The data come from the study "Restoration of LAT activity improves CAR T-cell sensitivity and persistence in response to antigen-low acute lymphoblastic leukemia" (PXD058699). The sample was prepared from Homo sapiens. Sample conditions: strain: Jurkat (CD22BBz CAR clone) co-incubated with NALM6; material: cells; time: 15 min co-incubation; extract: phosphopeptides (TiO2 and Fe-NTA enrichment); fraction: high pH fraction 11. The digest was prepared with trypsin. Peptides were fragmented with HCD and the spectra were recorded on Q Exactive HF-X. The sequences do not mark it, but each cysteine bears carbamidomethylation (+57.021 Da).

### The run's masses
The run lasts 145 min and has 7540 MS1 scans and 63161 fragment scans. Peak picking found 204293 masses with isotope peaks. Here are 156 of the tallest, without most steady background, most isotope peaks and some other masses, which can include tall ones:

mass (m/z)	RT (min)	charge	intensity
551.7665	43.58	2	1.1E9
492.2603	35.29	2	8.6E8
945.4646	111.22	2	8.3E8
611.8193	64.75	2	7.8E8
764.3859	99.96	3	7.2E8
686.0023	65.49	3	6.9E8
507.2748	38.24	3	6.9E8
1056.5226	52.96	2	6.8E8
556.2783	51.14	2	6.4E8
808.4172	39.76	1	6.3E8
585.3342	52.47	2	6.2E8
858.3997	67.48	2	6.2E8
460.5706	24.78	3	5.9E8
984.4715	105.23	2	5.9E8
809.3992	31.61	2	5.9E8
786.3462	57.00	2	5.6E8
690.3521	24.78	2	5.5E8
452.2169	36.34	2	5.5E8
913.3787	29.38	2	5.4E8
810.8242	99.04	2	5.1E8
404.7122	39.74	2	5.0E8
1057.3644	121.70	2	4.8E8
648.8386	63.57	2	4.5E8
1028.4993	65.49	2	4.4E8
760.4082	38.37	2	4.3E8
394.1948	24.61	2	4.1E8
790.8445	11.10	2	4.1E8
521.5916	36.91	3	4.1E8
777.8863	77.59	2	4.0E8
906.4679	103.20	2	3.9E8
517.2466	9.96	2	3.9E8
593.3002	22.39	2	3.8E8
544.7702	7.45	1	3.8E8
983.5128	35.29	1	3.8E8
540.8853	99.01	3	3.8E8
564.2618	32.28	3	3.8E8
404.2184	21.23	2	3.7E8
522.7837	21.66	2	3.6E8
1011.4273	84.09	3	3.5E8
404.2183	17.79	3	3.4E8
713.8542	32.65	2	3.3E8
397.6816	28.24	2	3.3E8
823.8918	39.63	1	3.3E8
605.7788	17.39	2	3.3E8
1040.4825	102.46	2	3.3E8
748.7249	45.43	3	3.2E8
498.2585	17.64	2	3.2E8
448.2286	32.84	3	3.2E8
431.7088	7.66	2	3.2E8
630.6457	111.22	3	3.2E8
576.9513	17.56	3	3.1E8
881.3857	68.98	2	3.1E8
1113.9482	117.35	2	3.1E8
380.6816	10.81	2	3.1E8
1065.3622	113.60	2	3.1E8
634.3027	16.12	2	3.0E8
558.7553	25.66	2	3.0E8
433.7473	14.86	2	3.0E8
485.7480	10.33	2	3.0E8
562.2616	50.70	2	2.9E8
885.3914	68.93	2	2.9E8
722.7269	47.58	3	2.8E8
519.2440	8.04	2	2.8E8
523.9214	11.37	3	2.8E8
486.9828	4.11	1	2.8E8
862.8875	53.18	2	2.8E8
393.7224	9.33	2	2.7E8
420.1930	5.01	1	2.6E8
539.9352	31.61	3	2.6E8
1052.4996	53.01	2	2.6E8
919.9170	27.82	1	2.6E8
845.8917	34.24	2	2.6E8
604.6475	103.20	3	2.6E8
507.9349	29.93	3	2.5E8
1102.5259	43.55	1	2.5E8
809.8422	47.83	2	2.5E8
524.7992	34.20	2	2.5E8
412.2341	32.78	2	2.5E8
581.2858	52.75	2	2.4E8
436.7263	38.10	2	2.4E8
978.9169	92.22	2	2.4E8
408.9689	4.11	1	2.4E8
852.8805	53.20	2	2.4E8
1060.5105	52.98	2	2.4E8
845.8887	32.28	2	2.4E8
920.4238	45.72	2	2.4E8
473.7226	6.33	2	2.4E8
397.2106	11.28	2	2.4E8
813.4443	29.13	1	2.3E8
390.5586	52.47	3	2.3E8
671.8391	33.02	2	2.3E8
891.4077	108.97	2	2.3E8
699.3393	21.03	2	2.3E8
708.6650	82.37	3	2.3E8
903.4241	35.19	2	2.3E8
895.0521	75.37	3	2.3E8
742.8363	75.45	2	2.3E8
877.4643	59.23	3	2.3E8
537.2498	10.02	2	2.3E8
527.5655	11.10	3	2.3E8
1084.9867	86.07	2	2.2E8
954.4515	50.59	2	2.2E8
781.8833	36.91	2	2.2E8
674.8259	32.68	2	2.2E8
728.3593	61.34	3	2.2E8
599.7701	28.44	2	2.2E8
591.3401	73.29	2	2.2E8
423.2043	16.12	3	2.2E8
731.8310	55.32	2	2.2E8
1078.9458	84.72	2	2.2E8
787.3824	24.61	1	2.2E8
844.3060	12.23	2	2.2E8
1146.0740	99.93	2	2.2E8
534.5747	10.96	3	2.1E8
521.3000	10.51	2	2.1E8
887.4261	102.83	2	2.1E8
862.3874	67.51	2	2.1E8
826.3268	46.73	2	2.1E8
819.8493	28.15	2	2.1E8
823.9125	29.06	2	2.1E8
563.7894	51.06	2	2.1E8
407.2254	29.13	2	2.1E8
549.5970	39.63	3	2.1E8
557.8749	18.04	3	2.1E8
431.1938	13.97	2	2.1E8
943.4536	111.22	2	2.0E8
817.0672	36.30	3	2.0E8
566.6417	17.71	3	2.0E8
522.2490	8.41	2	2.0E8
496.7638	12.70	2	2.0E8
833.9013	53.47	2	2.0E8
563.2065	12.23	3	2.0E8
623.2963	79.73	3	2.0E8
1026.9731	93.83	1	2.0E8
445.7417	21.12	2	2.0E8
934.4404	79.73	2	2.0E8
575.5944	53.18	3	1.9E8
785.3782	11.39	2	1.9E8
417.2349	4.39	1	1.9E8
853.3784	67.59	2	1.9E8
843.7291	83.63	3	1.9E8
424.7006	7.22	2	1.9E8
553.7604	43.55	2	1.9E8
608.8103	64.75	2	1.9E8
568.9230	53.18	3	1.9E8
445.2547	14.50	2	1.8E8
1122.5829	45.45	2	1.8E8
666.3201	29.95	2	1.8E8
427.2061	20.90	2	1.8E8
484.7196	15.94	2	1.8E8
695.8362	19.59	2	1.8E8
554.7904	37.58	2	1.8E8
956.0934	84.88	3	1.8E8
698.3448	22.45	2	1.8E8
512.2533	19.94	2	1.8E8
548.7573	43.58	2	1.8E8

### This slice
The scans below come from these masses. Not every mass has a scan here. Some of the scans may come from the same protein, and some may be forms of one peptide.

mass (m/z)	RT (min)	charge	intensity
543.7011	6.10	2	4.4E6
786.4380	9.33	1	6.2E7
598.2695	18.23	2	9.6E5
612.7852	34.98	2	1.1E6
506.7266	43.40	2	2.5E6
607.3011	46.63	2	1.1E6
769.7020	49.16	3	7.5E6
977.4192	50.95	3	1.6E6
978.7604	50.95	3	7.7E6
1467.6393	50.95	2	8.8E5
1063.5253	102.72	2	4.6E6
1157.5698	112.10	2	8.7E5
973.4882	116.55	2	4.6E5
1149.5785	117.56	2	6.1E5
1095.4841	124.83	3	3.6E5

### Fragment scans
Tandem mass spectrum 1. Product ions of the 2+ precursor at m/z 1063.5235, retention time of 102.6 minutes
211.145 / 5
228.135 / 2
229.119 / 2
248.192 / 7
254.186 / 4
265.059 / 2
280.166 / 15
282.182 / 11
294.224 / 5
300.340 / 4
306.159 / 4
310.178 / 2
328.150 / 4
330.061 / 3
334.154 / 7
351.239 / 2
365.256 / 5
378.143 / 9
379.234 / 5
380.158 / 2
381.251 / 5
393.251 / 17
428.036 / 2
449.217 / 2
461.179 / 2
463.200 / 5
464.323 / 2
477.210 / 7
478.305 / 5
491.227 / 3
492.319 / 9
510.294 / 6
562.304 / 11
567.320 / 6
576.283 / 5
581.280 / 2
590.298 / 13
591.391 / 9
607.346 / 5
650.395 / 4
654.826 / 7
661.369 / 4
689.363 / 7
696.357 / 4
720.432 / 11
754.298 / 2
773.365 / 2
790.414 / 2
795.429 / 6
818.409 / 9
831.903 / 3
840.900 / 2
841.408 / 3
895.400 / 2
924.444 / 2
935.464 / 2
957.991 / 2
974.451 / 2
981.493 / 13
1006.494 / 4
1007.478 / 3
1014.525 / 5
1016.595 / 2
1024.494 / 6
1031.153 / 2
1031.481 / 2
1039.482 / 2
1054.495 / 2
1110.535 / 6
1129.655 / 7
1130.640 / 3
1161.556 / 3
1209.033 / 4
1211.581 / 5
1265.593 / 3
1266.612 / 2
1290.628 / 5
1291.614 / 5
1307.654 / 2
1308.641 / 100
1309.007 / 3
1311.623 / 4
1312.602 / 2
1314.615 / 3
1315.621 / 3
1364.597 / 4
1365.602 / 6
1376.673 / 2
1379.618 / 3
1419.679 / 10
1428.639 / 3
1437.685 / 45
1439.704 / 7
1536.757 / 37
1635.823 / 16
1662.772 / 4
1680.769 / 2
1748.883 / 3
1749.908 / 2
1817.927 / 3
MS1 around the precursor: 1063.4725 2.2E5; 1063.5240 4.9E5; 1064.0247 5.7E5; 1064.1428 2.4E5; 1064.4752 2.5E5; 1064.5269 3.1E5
Potential peptides: {"LPS[Phospho]IVVEPTEGEVESGELR[Label:13C(6)]": "99%"}
From: Protein LBH (LBH, Q53QV2)
Marked peaks: 211.145 [b(2)], 229.119 [internal VE], 265.059 [internal PS[Phospho]], 280.166 [b(3)-H3PO4], 294.224 [y(2)], 328.150 [internal EPT], 378.143 [b(3)], 380.158 [internal S[Phospho]IV], 393.251 [b(4)-H3PO4], 477.210 [internal PS[Phospho]IV], 491.227 [b(4)], 492.319 [b(5)-H3PO4], 562.304 [a(5)], 567.320 [y(5)], 576.283 [internal PS[Phospho]IVV], 590.298 [b(5)], 591.391 [b(6)-H3PO4], 654.826 [y(12)(2+)], 661.369 [a(6)], 689.363 [b(6)], 696.357 [y(6)], 720.432 [b(7)-H3PO4], 790.414 [a(7)], 795.429 [y(7)], 818.409 [b(7)], 957.991 [y(18)-H3PO4(2+)], 981.493 [y(9)], 1014.525 [parent-H3PO4(2+)], 1110.535 [y(10)], 1211.581 [y(11)], 1290.628 [y(12)-H2O], 1291.614 [y(12)-NH3], 1308.641 [y(12)], 1419.679 [y(13)-H2O], 1437.685 [y(13)], 1536.757 [y(14)], 1635.823 [y(15)], 1748.883 [y(16)], 1817.927 [y(17)-H3PO4]

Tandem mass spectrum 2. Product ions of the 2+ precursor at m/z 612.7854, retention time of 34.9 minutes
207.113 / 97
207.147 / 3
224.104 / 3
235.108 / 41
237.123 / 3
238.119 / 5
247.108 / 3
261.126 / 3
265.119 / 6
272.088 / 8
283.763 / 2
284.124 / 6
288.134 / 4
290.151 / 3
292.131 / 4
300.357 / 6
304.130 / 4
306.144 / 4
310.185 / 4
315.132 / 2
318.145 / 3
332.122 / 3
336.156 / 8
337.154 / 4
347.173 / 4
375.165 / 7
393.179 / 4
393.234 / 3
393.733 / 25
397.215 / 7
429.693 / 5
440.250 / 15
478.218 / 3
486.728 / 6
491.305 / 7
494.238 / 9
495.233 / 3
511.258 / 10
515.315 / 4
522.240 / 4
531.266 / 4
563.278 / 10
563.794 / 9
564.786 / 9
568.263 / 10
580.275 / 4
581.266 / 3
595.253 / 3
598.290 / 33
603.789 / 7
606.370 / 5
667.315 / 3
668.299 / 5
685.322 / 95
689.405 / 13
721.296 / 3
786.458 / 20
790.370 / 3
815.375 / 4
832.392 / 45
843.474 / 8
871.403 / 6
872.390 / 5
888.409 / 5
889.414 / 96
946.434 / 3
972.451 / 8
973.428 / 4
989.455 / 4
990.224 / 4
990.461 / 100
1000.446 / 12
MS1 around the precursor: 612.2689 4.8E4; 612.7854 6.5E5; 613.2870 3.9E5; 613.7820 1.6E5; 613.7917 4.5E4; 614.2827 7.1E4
Potential peptides: {"AYTGFSSNSER[Label:13C(6)]": "99%"}
From: Protein phosphatase 1G (PPM1G, O15355)
Marked peaks: 207.113 [a(2)], 235.108 [b(2)], 237.123 [internal YT-CO], 247.108 [internal YT-H2O], 265.119 [internal YT], 288.134 [internal TGF-H2O], 292.131 [internal GFS], 306.144 [internal TGF], 310.185 [y(2)], 318.145 [b(3)-H2O], 336.156 [b(3)], 375.165 [b(4)-H2O], 393.179 [b(4)], 397.215 [y(3)], 486.728 [y(9)-H2O(2+)], 511.258 [y(4)], 522.240 [b(5)-H2O], 568.263 [y(10)-H2O(2+)], 580.275 [y(5)-H2O], 581.266 [y(5)-NH3], 598.290 [y(5)], 667.315 [y(6)-H2O], 668.299 [y(6)-NH3], 685.322 [y(6)], 832.392 [y(7)], 871.403 [y(8)-H2O], 872.390 [y(8)-NH3], 889.414 [y(8)], 972.451 [y(9)-H2O], 973.428 [y(9)-NH3], 990.461 [y(9)]

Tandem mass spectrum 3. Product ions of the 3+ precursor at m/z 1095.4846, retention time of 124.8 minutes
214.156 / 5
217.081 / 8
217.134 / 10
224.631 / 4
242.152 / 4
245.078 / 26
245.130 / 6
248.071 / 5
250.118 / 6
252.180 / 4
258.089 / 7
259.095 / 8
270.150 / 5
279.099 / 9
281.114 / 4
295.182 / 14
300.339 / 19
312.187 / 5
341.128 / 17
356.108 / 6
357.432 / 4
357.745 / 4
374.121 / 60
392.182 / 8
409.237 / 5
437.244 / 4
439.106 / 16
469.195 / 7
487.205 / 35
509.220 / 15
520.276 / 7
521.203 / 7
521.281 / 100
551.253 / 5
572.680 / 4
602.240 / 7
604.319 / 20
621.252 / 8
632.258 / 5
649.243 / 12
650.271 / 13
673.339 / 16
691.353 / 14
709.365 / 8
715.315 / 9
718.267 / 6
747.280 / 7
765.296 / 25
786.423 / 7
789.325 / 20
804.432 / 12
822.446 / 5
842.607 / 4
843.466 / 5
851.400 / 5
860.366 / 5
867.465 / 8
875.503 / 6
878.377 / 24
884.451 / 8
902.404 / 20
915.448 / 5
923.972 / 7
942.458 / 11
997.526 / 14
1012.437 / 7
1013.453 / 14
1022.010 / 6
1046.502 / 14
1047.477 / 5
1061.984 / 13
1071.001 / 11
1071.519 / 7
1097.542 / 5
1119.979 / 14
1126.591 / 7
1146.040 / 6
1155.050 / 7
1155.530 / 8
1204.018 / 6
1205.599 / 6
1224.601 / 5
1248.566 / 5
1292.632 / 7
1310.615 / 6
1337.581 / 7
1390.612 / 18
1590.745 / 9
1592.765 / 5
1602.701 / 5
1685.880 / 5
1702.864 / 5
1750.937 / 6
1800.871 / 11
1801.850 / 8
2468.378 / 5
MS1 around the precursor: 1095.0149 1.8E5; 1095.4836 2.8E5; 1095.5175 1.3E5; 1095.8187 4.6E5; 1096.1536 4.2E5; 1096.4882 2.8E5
Potential peptides: {"DEELYDLPAPCT[Phospho]PLSLSCLQLST[Phospho]PENR[Label:13C(6)]": "90%", "DEELYDLPAPCTPLS[Phospho]LSCLQLST[Phospho]PENR[Label:13C(6)]": "5%"}
The peaks do not settle the modification site.
From: ORC ubiquitin ligase 1 (OBI1, Q5W0B1)
Marked peaks (first sequence): 214.156 [internal LQ-CO], 217.081 [a(2)], 242.152 [internal LQ], 245.078 [b(2)], 248.071 [internal SC], 258.089 [internal PC], 259.095 [internal EE], 279.099 [internal YD], 295.182 [y(2)], 356.108 [b(3)-H2O], 374.121 [b(3)], 392.182 [internal LYD], 439.106 [internal PCT[Phospho]], 469.195 [b(4)-H2O], 487.205 [b(4)], 521.281 [y(4)], 604.319 [y(5)-H3PO4], 632.258 [b(5)-H2O], 649.243 [internal PCT[Phospho]PL], 650.271 [b(5)], 691.353 [y(6)-H3PO4], 747.280 [b(6)-H2O], 765.296 [b(6)], 789.325 [y(6)], 804.432 [y(7)-H3PO4], 860.366 [b(7)-H2O], 878.377 [b(7)], 902.404 [y(7)], 942.458 [y(16)-H3PO4(2+)], 1013.453 [y(8)-NH3], 1071.001 [y(18)-H3PO4(2+)], 1119.979 [y(18)(2+)], 1155.050 [y(20)-H3PO4(2+)], 1204.018 [y(20)(2+)], 1205.599 [y(10)-H3PO4], 1292.632 [y(11)-H3PO4], 1390.612 [y(11)], 1590.745 [y(13)], 1702.864 [y(15)-H3PO4], 1800.871 [y(15)]

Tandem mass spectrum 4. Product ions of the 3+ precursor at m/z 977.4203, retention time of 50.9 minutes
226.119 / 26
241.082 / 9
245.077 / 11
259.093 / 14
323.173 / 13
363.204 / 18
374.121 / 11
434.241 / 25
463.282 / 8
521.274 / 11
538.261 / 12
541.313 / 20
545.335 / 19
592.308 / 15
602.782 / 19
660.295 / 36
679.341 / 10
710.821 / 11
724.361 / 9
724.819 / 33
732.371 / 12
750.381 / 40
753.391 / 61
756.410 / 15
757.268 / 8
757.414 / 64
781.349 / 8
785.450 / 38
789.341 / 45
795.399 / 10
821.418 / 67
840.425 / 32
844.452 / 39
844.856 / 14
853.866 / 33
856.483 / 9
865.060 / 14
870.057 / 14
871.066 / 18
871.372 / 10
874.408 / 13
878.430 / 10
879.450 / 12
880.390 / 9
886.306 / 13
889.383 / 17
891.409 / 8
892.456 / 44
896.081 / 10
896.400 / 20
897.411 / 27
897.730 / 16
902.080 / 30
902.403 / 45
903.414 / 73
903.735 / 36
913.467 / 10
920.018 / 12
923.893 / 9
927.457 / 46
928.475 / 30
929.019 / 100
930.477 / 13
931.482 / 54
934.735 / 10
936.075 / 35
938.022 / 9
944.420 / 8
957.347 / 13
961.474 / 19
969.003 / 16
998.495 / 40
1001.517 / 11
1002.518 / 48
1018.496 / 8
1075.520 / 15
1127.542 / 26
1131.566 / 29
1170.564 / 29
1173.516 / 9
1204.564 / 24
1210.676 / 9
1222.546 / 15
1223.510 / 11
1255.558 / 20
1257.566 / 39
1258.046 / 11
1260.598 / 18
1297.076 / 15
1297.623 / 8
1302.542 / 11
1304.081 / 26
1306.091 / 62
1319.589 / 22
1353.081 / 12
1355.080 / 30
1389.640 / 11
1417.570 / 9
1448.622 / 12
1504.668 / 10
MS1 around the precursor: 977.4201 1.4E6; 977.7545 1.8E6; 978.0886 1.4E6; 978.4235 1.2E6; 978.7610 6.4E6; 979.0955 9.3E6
Potential peptides: {"GAPPPAAS[Phospho]ASAAASGGEDEEEASSPDSGHLK": "40%", "GAPPPAASAS[Phospho]AAASGGEDEEEASSPDSGHLK": "25%", "GAPPPAASASAAAS[Phospho]GGEDEEEASSPDSGHLK": "20%"}
The peaks do not settle the modification site.
From: Zinc finger protein 367 (ZNF367, Q7RTV3)
Marked peaks (first sequence): 226.119 [b(3)], 323.173 [b(4)], 541.313 [y(5)], 753.391 [y(7)], 840.425 [y(8)], 927.457 [y(9)], 934.735 [y(29)(3+)], 998.495 [y(10)], 1127.542 [y(11)], 1255.558 [y(27)-H3PO4(2+)], 1304.081 [y(28)-H3PO4(2+)], 1353.081 [y(28)(2+)]

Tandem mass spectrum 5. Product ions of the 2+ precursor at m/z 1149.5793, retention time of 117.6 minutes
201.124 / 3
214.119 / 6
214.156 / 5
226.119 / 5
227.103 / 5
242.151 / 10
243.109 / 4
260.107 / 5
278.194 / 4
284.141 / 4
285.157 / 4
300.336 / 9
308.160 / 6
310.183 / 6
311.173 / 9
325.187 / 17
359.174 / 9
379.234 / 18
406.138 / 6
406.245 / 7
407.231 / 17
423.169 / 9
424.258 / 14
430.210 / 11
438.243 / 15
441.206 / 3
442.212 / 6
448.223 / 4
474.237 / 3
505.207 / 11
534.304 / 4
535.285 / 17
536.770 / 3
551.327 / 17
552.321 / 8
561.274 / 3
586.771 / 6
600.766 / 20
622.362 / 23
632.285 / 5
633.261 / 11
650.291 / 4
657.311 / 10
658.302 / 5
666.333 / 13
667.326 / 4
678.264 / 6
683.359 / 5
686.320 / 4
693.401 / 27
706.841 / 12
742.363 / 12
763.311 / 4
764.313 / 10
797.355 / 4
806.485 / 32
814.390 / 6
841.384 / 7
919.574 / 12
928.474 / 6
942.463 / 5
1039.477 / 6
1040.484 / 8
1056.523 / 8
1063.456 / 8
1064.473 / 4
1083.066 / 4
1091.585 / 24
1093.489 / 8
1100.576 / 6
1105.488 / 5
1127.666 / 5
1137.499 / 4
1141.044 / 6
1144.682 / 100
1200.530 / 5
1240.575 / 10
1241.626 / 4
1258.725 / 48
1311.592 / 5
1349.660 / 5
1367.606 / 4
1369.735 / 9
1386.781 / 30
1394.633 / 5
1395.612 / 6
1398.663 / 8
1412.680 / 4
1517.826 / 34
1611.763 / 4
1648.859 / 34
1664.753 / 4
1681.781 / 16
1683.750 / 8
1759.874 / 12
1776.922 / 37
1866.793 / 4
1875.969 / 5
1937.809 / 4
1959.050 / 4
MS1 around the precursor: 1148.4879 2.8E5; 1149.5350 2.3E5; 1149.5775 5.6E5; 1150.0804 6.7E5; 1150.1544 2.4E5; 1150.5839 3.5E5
Potential peptides: {"QLT[Phospho]VQMMQNPQILAALQER[Label:13C(6)]": "99%"}
From: Nucleosome assembly protein 1-like 1 (NAP1L1, P55209)
Marked peaks: 214.156 [a(2)], 226.119 [internal PQ], 242.151 [b(2)], 243.109 [internal QN], 260.107 [internal QM], 310.183 [y(2)], 325.187 [b(3)-H3PO4], 359.174 [internal VQM], 406.138 [b(3)-NH3], 423.169 [b(3)], 424.258 [b(4)-H3PO4], 438.243 [y(3)], 505.207 [b(4)-NH3], 534.304 [y(4)-NH3], 551.327 [y(4)], 552.321 [b(5)-H3PO4], 622.362 [y(5)], 632.285 [b(5)-H2O], 633.261 [b(5)-NH3], 650.291 [b(5)], 683.359 [b(6)-H3PO4], 693.401 [y(6)], 764.313 [b(6)-NH3], 806.485 [y(7)], 814.390 [b(7)-H3PO4], 919.574 [y(8)], 942.463 [b(8)-H3PO4], 1127.666 [y(10)-NH3], 1144.682 [y(10)], 1258.725 [y(11)], 1386.781 [y(12)], 1517.826 [y(13)], 1648.859 [y(14)], 1776.922 [y(15)], 1959.050 [y(17)-H3PO4]

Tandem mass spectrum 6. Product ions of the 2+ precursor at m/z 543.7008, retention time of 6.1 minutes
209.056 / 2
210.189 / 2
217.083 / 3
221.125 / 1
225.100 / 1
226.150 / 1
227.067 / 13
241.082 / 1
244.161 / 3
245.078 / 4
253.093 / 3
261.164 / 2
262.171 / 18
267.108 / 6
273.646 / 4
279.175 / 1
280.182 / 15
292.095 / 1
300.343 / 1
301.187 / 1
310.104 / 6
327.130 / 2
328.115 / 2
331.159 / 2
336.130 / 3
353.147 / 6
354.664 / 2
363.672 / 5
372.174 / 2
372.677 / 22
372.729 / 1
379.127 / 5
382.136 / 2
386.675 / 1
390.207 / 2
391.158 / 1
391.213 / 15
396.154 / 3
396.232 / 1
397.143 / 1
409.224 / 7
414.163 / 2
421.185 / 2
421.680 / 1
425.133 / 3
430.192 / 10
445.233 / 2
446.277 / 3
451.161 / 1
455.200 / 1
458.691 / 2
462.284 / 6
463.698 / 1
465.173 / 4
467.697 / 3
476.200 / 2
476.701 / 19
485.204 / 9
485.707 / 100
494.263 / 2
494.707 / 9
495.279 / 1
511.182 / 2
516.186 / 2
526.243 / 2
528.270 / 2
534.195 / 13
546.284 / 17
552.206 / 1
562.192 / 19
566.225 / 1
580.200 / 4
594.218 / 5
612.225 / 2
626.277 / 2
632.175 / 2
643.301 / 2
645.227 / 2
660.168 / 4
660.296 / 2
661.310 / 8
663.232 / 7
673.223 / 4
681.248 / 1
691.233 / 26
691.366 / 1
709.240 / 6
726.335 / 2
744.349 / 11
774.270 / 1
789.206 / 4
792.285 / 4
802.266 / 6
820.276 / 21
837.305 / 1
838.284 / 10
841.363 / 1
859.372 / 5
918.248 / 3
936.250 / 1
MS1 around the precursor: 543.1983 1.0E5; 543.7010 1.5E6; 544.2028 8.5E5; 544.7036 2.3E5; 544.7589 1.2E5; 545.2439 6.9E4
Potential peptides: {"T[Phospho]LSES[Phospho]FSR": "55%", "T[Phospho]LS[Phospho]ESFSR": "15%", "TLS[Phospho]ES[Phospho]FSR": "5%", "T[Phospho]LSESFS[Phospho]R": "5%"}
The peaks do not settle the modification site.
From: Cyclin-dependent kinase 14 (CDK14, O94921)
Marked peaks (first sequence): 267.108 [a(2)], 382.136 [b(3)], 391.213 [y(3)-H2O], 409.224 [y(3)], 494.707 [parent-H3PO4(2+)], 511.182 [b(4)], 580.200 [b(5)-H3PO4], 660.168 [b(5)-H2O], 774.270 [y(6)-H2O], 792.285 [y(6)]

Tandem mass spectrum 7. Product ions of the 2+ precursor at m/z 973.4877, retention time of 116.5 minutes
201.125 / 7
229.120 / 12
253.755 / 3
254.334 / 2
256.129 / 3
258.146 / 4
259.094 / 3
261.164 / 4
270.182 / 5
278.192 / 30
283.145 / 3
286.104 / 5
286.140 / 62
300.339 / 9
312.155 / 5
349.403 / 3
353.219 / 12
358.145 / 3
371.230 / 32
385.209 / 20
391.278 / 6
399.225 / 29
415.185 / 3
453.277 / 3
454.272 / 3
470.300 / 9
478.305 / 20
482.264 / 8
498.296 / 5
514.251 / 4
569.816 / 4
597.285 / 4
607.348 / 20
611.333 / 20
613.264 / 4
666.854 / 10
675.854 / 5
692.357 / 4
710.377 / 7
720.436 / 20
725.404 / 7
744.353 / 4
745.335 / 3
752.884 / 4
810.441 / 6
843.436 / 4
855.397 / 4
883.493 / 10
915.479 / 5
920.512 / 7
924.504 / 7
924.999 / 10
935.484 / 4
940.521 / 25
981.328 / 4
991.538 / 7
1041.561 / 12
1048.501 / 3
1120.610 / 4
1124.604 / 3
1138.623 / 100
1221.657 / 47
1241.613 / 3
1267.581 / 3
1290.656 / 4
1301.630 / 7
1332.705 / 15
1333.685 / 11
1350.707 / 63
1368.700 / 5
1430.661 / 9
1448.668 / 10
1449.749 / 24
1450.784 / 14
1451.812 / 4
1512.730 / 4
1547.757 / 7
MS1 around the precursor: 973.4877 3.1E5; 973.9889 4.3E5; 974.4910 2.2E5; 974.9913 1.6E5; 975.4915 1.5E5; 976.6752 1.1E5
Potential peptides: {"LDGLVET[Phospho]PTGYIESLPR[Label:13C(6)]": "99%"}
From: Nucleosome assembly protein 1-like 1 (NAP1L1, P55209)
Marked peaks: 201.125 [a(2)], 229.120 [b(2)], 256.129 [internal PTG], 258.146 [a(3)], 261.164 [y(2)-NH3], 270.182 [internal GLV], 278.192 [y(2)], 286.140 [b(3)], 371.230 [a(4)], 385.209 [internal DGLV], 391.278 [y(3)], 399.225 [b(4)], 470.300 [a(5)], 478.305 [y(4)], 498.296 [b(5)], 569.816 [y(10)(2+)], 607.348 [y(5)], 611.333 [y(11)-H3PO4(2+)], 675.854 [y(12)-H3PO4(2+)], 710.377 [b(7)-H3PO4], 720.436 [y(6)], 810.441 [y(15)-H3PO4(2+)], 883.493 [y(7)], 924.504 [parent-H3PO4(2+)], 924.999 [parent-H3PO4(2+) isotope], 940.521 [y(8)], 1041.561 [y(9)], 1120.610 [y(10)-H2O], 1138.623 [y(10)], 1221.657 [y(11)-H3PO4], 1301.630 [y(11)-H2O], 1350.707 [y(12)-H3PO4], 1430.661 [y(12)-H2O], 1448.668 [y(12)], 1449.749 [y(13)-H3PO4], 1547.757 [y(13)]

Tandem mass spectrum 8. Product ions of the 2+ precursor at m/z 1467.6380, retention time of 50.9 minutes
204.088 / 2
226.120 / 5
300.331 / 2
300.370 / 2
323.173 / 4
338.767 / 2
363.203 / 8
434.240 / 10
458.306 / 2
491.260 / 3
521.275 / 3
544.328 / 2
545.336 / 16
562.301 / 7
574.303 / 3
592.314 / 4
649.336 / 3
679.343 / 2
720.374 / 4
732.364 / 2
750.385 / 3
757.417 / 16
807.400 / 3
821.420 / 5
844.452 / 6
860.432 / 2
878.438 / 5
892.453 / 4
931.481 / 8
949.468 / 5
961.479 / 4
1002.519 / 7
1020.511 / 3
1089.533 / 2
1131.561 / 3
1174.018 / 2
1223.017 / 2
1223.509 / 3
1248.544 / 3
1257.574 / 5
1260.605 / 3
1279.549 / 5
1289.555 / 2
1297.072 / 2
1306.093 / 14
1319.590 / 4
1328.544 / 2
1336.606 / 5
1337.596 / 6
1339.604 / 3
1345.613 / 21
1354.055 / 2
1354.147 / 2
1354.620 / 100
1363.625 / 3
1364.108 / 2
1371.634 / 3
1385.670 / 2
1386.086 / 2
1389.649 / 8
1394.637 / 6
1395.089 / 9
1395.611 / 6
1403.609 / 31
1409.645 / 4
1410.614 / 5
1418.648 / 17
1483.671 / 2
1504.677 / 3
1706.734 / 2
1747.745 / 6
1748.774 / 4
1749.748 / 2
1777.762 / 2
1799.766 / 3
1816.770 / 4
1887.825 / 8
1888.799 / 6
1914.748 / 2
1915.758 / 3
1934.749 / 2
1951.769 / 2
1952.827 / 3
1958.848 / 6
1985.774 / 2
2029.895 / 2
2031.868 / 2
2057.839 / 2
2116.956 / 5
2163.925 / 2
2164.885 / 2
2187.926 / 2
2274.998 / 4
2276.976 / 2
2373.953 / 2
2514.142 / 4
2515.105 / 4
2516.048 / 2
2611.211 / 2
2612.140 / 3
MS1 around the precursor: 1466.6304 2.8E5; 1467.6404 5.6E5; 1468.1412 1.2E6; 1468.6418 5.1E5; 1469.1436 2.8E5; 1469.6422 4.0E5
Potential peptides: {"GAPPPAASASAAAS[Phospho]GGEDEEEASSPDSGHLK[Label:2H(4)]": "99%"}
From: Zinc finger protein 367 (ZNF367, Q7RTV3)
Marked peaks: 226.120 [b(3)], 323.173 [b(4)], 363.203 [internal APPP], 434.240 [internal PPPAA], 458.306 [y(4)], 491.260 [b(6)], 521.275 [internal PPPAAS], 545.336 [y(5)], 562.301 [b(7)], 649.336 [b(8)], 720.374 [b(9)], 757.417 [y(7)], 807.400 [b(10)], 844.452 [y(8)], 860.432 [b(11)-H2O], 878.438 [b(11)], 931.481 [y(9)], 949.468 [b(12)], 1002.519 [y(10)], 1020.511 [b(13)], 1089.533 [b(14)-H3PO4], 1131.561 [y(11)], 1257.574 [y(27)-H3PO4(2+)], 1260.605 [y(12)], 1306.093 [y(28)-H3PO4(2+)], 1354.620 [y(29)-H3PO4(2+)], 1371.634 [y(13)-H2O], 1389.649 [y(13)], 1395.089 [y(29)-NH3(2+)], 1403.609 [y(29)(2+)], 1418.648 [parent-H3PO4(2+)], 1504.677 [y(14)], 1747.745 [y(17)], 1816.770 [y(18)-H3PO4], 1887.825 [y(19)-H3PO4], 1914.748 [y(18)], 1915.758 [y(18) isotope], 1958.848 [y(20)-H3PO4], 1985.774 [y(19)], 2029.895 [y(21)-H3PO4], 2116.956 [y(22)-H3PO4], 2274.998 [y(24)-H3PO4], 2514.142 [y(27)-H3PO4], 2611.211 [y(28)-H3PO4], 2612.140 [y(27)]

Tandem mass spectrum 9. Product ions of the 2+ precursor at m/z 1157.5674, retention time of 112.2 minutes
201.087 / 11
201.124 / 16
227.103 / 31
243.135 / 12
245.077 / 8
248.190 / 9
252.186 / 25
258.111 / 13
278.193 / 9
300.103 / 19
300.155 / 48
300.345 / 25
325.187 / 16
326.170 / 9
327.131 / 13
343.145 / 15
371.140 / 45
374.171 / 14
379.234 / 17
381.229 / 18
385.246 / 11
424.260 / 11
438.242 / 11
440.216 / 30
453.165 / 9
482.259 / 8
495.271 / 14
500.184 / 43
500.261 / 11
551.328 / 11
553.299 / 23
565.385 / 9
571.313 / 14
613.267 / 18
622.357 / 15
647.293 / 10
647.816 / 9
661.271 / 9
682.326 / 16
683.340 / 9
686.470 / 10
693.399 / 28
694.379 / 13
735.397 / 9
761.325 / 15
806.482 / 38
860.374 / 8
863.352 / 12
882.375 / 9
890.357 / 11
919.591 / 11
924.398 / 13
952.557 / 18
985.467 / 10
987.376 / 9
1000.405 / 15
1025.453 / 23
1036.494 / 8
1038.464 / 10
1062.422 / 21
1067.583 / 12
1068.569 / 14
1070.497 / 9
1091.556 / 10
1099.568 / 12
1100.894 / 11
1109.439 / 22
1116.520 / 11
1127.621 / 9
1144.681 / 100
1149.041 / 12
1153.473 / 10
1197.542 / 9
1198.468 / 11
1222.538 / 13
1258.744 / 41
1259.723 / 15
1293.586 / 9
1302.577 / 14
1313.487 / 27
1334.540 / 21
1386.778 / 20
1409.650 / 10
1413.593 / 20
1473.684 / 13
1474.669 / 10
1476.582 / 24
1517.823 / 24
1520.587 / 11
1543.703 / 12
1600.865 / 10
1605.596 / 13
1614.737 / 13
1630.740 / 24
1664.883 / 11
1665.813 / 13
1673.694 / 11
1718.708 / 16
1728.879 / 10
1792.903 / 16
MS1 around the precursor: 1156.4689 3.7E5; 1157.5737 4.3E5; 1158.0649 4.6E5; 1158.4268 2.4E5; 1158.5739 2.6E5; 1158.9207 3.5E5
Relative to scan 5, this peptide measures about 15.98 Da heavier. Recurring here: that scan's y(4), y(5), y(6), y(7), y(10), y(11), y(12) and y(13). Moved by the same mass: that scan's y(15) to 1792.903.
Potential peptides: {"QLT[Phospho]VQM[Oxidation]MQNPQILAALQER[Label:13C(6)]": "85%"}
From: Nucleosome assembly protein 1-like 1 (NAP1L1, P55209)
Marked peaks: 325.187 [b(3)-H3PO4], 424.260 [b(4)-H3PO4], 438.242 [y(3)], 551.328 [y(4)], 622.357 [y(5)], 693.399 [y(6)], 806.482 [y(7)], 1144.681 [y(10)], 1149.041 [parent-NH3(2+)], 1258.744 [y(11)], 1386.778 [y(12)], 1517.823 [y(13)], 1600.865 [y(14)-CH4SO], 1664.883 [y(14)], 1792.903 [y(15)]

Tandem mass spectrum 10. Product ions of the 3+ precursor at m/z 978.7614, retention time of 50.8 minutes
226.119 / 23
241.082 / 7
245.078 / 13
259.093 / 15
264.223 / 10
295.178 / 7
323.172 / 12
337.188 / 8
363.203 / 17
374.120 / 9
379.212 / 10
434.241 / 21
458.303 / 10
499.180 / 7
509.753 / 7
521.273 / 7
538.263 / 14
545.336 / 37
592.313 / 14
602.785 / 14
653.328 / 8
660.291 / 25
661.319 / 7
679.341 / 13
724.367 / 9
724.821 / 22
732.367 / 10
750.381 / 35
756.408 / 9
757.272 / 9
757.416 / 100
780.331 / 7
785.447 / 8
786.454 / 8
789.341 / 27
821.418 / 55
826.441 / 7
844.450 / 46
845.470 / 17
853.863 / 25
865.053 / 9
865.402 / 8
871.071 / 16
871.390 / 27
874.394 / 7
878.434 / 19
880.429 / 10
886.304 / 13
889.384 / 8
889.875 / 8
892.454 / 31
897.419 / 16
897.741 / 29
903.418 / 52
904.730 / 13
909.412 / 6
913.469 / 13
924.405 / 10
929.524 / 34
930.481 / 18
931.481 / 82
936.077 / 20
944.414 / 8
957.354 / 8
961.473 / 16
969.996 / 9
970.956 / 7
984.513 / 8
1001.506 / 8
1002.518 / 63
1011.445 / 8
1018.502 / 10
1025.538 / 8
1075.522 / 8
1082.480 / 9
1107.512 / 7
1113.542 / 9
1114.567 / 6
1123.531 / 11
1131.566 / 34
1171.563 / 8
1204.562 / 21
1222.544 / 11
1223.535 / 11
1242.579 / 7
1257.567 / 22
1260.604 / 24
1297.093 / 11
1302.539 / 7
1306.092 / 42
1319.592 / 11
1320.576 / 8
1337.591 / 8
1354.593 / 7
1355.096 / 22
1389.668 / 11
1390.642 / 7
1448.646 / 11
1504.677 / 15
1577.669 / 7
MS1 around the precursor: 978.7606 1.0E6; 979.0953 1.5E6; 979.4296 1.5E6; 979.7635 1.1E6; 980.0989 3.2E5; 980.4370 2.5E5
The same neutral mass as scan 8, at another charge and at about the same time. Shared peaks include that scan's y(5), y(7), y(8), y(9), y(10), y(11), y(12) and y(14).
Potential peptides: {"GAPPPAASASAAAS[Phospho]GGEDEEEASSPDSGHLK[Label:2H(4)]": "75%", "GAPPPAAS[Phospho]ASAAASGGEDEEEASSPDSGHLK[Label:2H(4)]": "15%", "GAPPPAASAS[Phospho]AAASGGEDEEEASSPDSGHLK[Label:2H(4)]": "5%"}
The peaks do not settle the modification site.
From: Zinc finger protein 367 (ZNF367, Q7RTV3)
Marked peaks (first sequence): 226.119 [b(3)], 264.223 [y(2)], 295.178 [a(4)], 323.172 [b(4)], 337.188 [internal PPAA], 363.203 [internal APPP], 374.120 [internal EDE], 379.212 [y(7)(2+)], 434.241 [internal PPPAA], 458.303 [y(4)], 521.273 [internal PPPAAS], 545.336 [y(5)], 757.416 [y(7)], 826.441 [y(8)-H2O], 844.450 [y(8)], 874.394 [y(17)(2+)], 878.434 [b(11)], 913.469 [y(9)-H2O], 931.481 [y(9)], 936.077 [y(29)(3+)], 944.414 [y(19)-H3PO4(2+)], 984.513 [y(10)-H2O], 1002.518 [y(10)], 1113.542 [y(11)-H2O], 1131.566 [y(11)], 1242.579 [y(12)-H2O], 1257.567 [y(27)-H3PO4(2+)], 1260.604 [y(12)], 1306.092 [y(28)-H3PO4(2+)], 1504.677 [y(14)]

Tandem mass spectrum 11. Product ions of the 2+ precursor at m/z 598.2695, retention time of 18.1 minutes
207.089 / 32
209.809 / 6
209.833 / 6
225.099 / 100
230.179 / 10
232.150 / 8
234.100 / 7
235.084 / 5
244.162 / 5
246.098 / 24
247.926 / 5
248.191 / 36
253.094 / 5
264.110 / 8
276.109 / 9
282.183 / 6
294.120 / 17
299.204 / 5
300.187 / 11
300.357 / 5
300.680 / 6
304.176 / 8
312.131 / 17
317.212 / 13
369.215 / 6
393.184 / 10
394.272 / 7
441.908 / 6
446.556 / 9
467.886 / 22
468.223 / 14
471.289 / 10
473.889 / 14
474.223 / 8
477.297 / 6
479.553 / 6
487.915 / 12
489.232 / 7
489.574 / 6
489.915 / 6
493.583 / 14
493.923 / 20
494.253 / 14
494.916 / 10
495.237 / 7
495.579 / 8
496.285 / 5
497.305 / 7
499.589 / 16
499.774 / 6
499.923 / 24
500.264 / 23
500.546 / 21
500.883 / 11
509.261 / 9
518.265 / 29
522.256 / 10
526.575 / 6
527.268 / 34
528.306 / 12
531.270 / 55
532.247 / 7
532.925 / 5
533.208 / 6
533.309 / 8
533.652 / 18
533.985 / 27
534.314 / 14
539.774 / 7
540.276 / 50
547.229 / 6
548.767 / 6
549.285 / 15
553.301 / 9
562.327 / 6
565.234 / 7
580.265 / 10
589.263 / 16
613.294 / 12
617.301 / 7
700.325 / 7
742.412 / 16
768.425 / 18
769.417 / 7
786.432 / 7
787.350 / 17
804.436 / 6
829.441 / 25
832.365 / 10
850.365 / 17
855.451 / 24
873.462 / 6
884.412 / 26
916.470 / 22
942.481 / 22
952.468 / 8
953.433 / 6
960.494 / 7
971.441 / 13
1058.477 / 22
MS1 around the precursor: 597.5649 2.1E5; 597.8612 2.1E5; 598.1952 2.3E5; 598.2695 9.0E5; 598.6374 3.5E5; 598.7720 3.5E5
Potential peptides: {"HSSPSSPTS[Phospho]PK[Label:2H(4)]": "95%"}
From: Cyclin-dependent kinase 14 (CDK14, O94921)
Marked peaks: 207.089 [b(2)-H2O], 225.099 [b(2)], 230.179 [y(2)-H2O], 248.191 [y(2)], 294.120 [b(3)-H2O], 312.131 [b(3)], 317.212 [y(3)-H3PO4], 474.223 [b(10)-H3PO4(2+)], 549.285 [parent-H3PO4(2+)], 565.234 [b(6)-H2O], 589.263 [parent-H2O(2+)], 613.294 [y(5)], 700.325 [y(6)], 786.432 [y(8)-H3PO4], 787.350 [y(7)], 850.365 [b(9)-H3PO4], 873.462 [y(9)-H3PO4], 884.412 [y(8)], 953.433 [y(9)-H2O], 960.494 [y(10)-H3PO4], 971.441 [y(9)], 1058.477 [y(10)]

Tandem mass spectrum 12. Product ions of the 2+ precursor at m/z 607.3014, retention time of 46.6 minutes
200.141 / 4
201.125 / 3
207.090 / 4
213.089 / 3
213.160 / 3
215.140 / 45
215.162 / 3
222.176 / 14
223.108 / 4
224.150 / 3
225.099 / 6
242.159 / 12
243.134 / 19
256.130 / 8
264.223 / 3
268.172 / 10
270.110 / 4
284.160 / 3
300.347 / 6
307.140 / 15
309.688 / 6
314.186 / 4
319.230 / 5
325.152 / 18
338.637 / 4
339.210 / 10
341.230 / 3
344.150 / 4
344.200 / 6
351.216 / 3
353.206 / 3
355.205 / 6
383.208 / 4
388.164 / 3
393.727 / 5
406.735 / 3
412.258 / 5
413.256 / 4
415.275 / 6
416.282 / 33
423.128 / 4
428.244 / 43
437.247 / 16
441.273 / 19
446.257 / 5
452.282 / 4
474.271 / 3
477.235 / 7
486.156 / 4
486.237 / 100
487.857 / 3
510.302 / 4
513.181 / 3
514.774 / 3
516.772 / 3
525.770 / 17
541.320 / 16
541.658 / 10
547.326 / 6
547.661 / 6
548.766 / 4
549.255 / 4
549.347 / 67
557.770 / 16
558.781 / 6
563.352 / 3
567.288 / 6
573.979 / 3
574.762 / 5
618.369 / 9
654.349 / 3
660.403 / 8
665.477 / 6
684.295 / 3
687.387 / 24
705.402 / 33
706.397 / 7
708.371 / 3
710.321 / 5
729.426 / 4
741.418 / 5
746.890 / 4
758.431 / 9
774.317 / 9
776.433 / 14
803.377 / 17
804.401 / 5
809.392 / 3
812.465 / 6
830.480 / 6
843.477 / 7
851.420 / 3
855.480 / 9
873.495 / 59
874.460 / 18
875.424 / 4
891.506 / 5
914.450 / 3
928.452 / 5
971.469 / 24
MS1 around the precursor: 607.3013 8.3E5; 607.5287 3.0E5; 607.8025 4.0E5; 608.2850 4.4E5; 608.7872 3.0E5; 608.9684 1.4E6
Potential peptides: {"LEPASS[Phospho]PLASR[Label:13C(6)]": "95%"}
From: Unconventional myosin-XVIIIb (MYO18B, Q8IUG5)
Marked peaks: 215.140 [a(2)], 243.134 [b(2)], 256.130 [internal PAS], 268.172 [y(2)], 309.688 [y(6)-H3PO4(2+)], 339.210 [y(3)], 353.206 [y(7)-H3PO4(2+)], 423.128 [internal PASS[Phospho]], 437.247 [y(9)-H3PO4(2+)], 477.235 [y(9)-H2O(2+)], 486.237 [y(9)(2+)], 549.347 [y(5)], 618.369 [y(6)-H3PO4], 705.402 [y(7)-H3PO4], 776.433 [y(8)-H3PO4], 803.377 [y(7)], 873.495 [y(9)-H3PO4], 971.469 [y(9)]

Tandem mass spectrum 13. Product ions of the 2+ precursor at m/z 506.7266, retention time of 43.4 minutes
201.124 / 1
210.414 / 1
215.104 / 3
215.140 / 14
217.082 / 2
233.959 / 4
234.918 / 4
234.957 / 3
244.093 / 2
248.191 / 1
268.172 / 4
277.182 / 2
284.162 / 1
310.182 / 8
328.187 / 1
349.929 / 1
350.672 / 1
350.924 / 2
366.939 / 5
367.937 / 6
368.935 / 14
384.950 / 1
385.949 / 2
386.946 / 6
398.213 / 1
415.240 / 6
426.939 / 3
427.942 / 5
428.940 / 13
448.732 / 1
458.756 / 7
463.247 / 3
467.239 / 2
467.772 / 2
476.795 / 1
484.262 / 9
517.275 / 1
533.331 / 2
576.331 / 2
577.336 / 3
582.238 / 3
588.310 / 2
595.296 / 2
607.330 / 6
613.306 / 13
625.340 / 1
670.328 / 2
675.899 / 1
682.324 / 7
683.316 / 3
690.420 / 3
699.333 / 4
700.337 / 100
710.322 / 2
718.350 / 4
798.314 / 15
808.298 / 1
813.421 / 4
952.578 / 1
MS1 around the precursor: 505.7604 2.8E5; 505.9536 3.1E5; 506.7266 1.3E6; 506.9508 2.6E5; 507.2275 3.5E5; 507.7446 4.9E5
Potential peptides: {"TLSES[Phospho]FSR[Label:13C(6)]": "99%"}
From: Cyclin-dependent kinase 14 (CDK14, O94921)
Marked peaks: 201.124 [internal LS], 215.140 [b(2)], 217.082 [internal SE], 268.172 [y(2)], 284.162 [b(3)-H2O], 350.672 [y(6)-H3PO4(2+)], 398.213 [y(3)-NH3], 415.240 [y(3)], 484.262 [y(4)-H3PO4], 582.238 [y(4)], 613.306 [y(5)-H3PO4], 700.337 [y(6)-H3PO4], 798.314 [y(6)], 813.421 [y(7)-H3PO4]

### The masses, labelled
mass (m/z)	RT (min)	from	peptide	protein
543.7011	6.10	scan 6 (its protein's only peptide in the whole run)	T[Phospho]LSES[Phospho]FSR (site uncertain)	CDK14 (rests on one peptide)
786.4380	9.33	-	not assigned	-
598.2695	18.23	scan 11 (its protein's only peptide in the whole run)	HSSPSSPTS[Phospho]PK[Label:2H(4)]	CDK14 (rests on one peptide)
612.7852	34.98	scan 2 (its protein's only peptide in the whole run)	AYTGFSSNSER[Label:13C(6)]	PPM1G (rests on one peptide)
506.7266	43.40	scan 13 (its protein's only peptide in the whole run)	TLSES[Phospho]FSR[Label:13C(6)]	CDK14 (rests on one peptide)
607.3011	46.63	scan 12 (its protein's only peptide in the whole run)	LEPASS[Phospho]PLASR[Label:13C(6)]	MYO18B (rests on one peptide)
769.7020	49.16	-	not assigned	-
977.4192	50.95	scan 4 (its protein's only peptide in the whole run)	GAPPPAAS[Phospho]ASAAASGGEDEEEASSPDSGHLK (site uncertain)	ZNF367 (rests on one peptide)
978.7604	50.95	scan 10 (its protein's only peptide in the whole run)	GAPPPAASASAAAS[Phospho]GGEDEEEASSPDSGHLK[Label:2H(4)] (site uncertain)	ZNF367 (rests on one peptide)
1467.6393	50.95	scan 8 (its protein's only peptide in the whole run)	GAPPPAASASAAAS[Phospho]GGEDEEEASSPDSGHLK[Label:2H(4)]	ZNF367 (rests on one peptide)
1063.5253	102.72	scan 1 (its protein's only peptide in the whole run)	LPS[Phospho]IVVEPTEGEVESGELR[Label:13C(6)]	LBH (rests on one peptide)
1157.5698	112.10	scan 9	QLT[Phospho]VQM[Oxidation]MQNPQILAALQER[Label:13C(6)]	NAP1L1
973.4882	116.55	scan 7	LDGLVET[Phospho]PTGYIESLPR[Label:13C(6)]	NAP1L1
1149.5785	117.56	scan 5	QLT[Phospho]VQMMQNPQILAALQER[Label:13C(6)]	NAP1L1
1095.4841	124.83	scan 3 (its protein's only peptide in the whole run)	DEELYDLPAPCT[Phospho]PLSLSCLQLST[Phospho]PENR[Label:13C(6)] (site uncertain)	OBI1 (rests on one peptide)

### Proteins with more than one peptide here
- Scans 5, 7 and 9: 2 peptides of Nucleosome assembly protein 1-like 1 (NAP1L1, P55209). These scans cover residues 37-72 of its 391 residues.
- Scans 6, 11 and 13: 2 peptides of Cyclin-dependent kinase 14 (CDK14, O94921). These scans cover residues 22-29 and 118-128 of its 469 residues.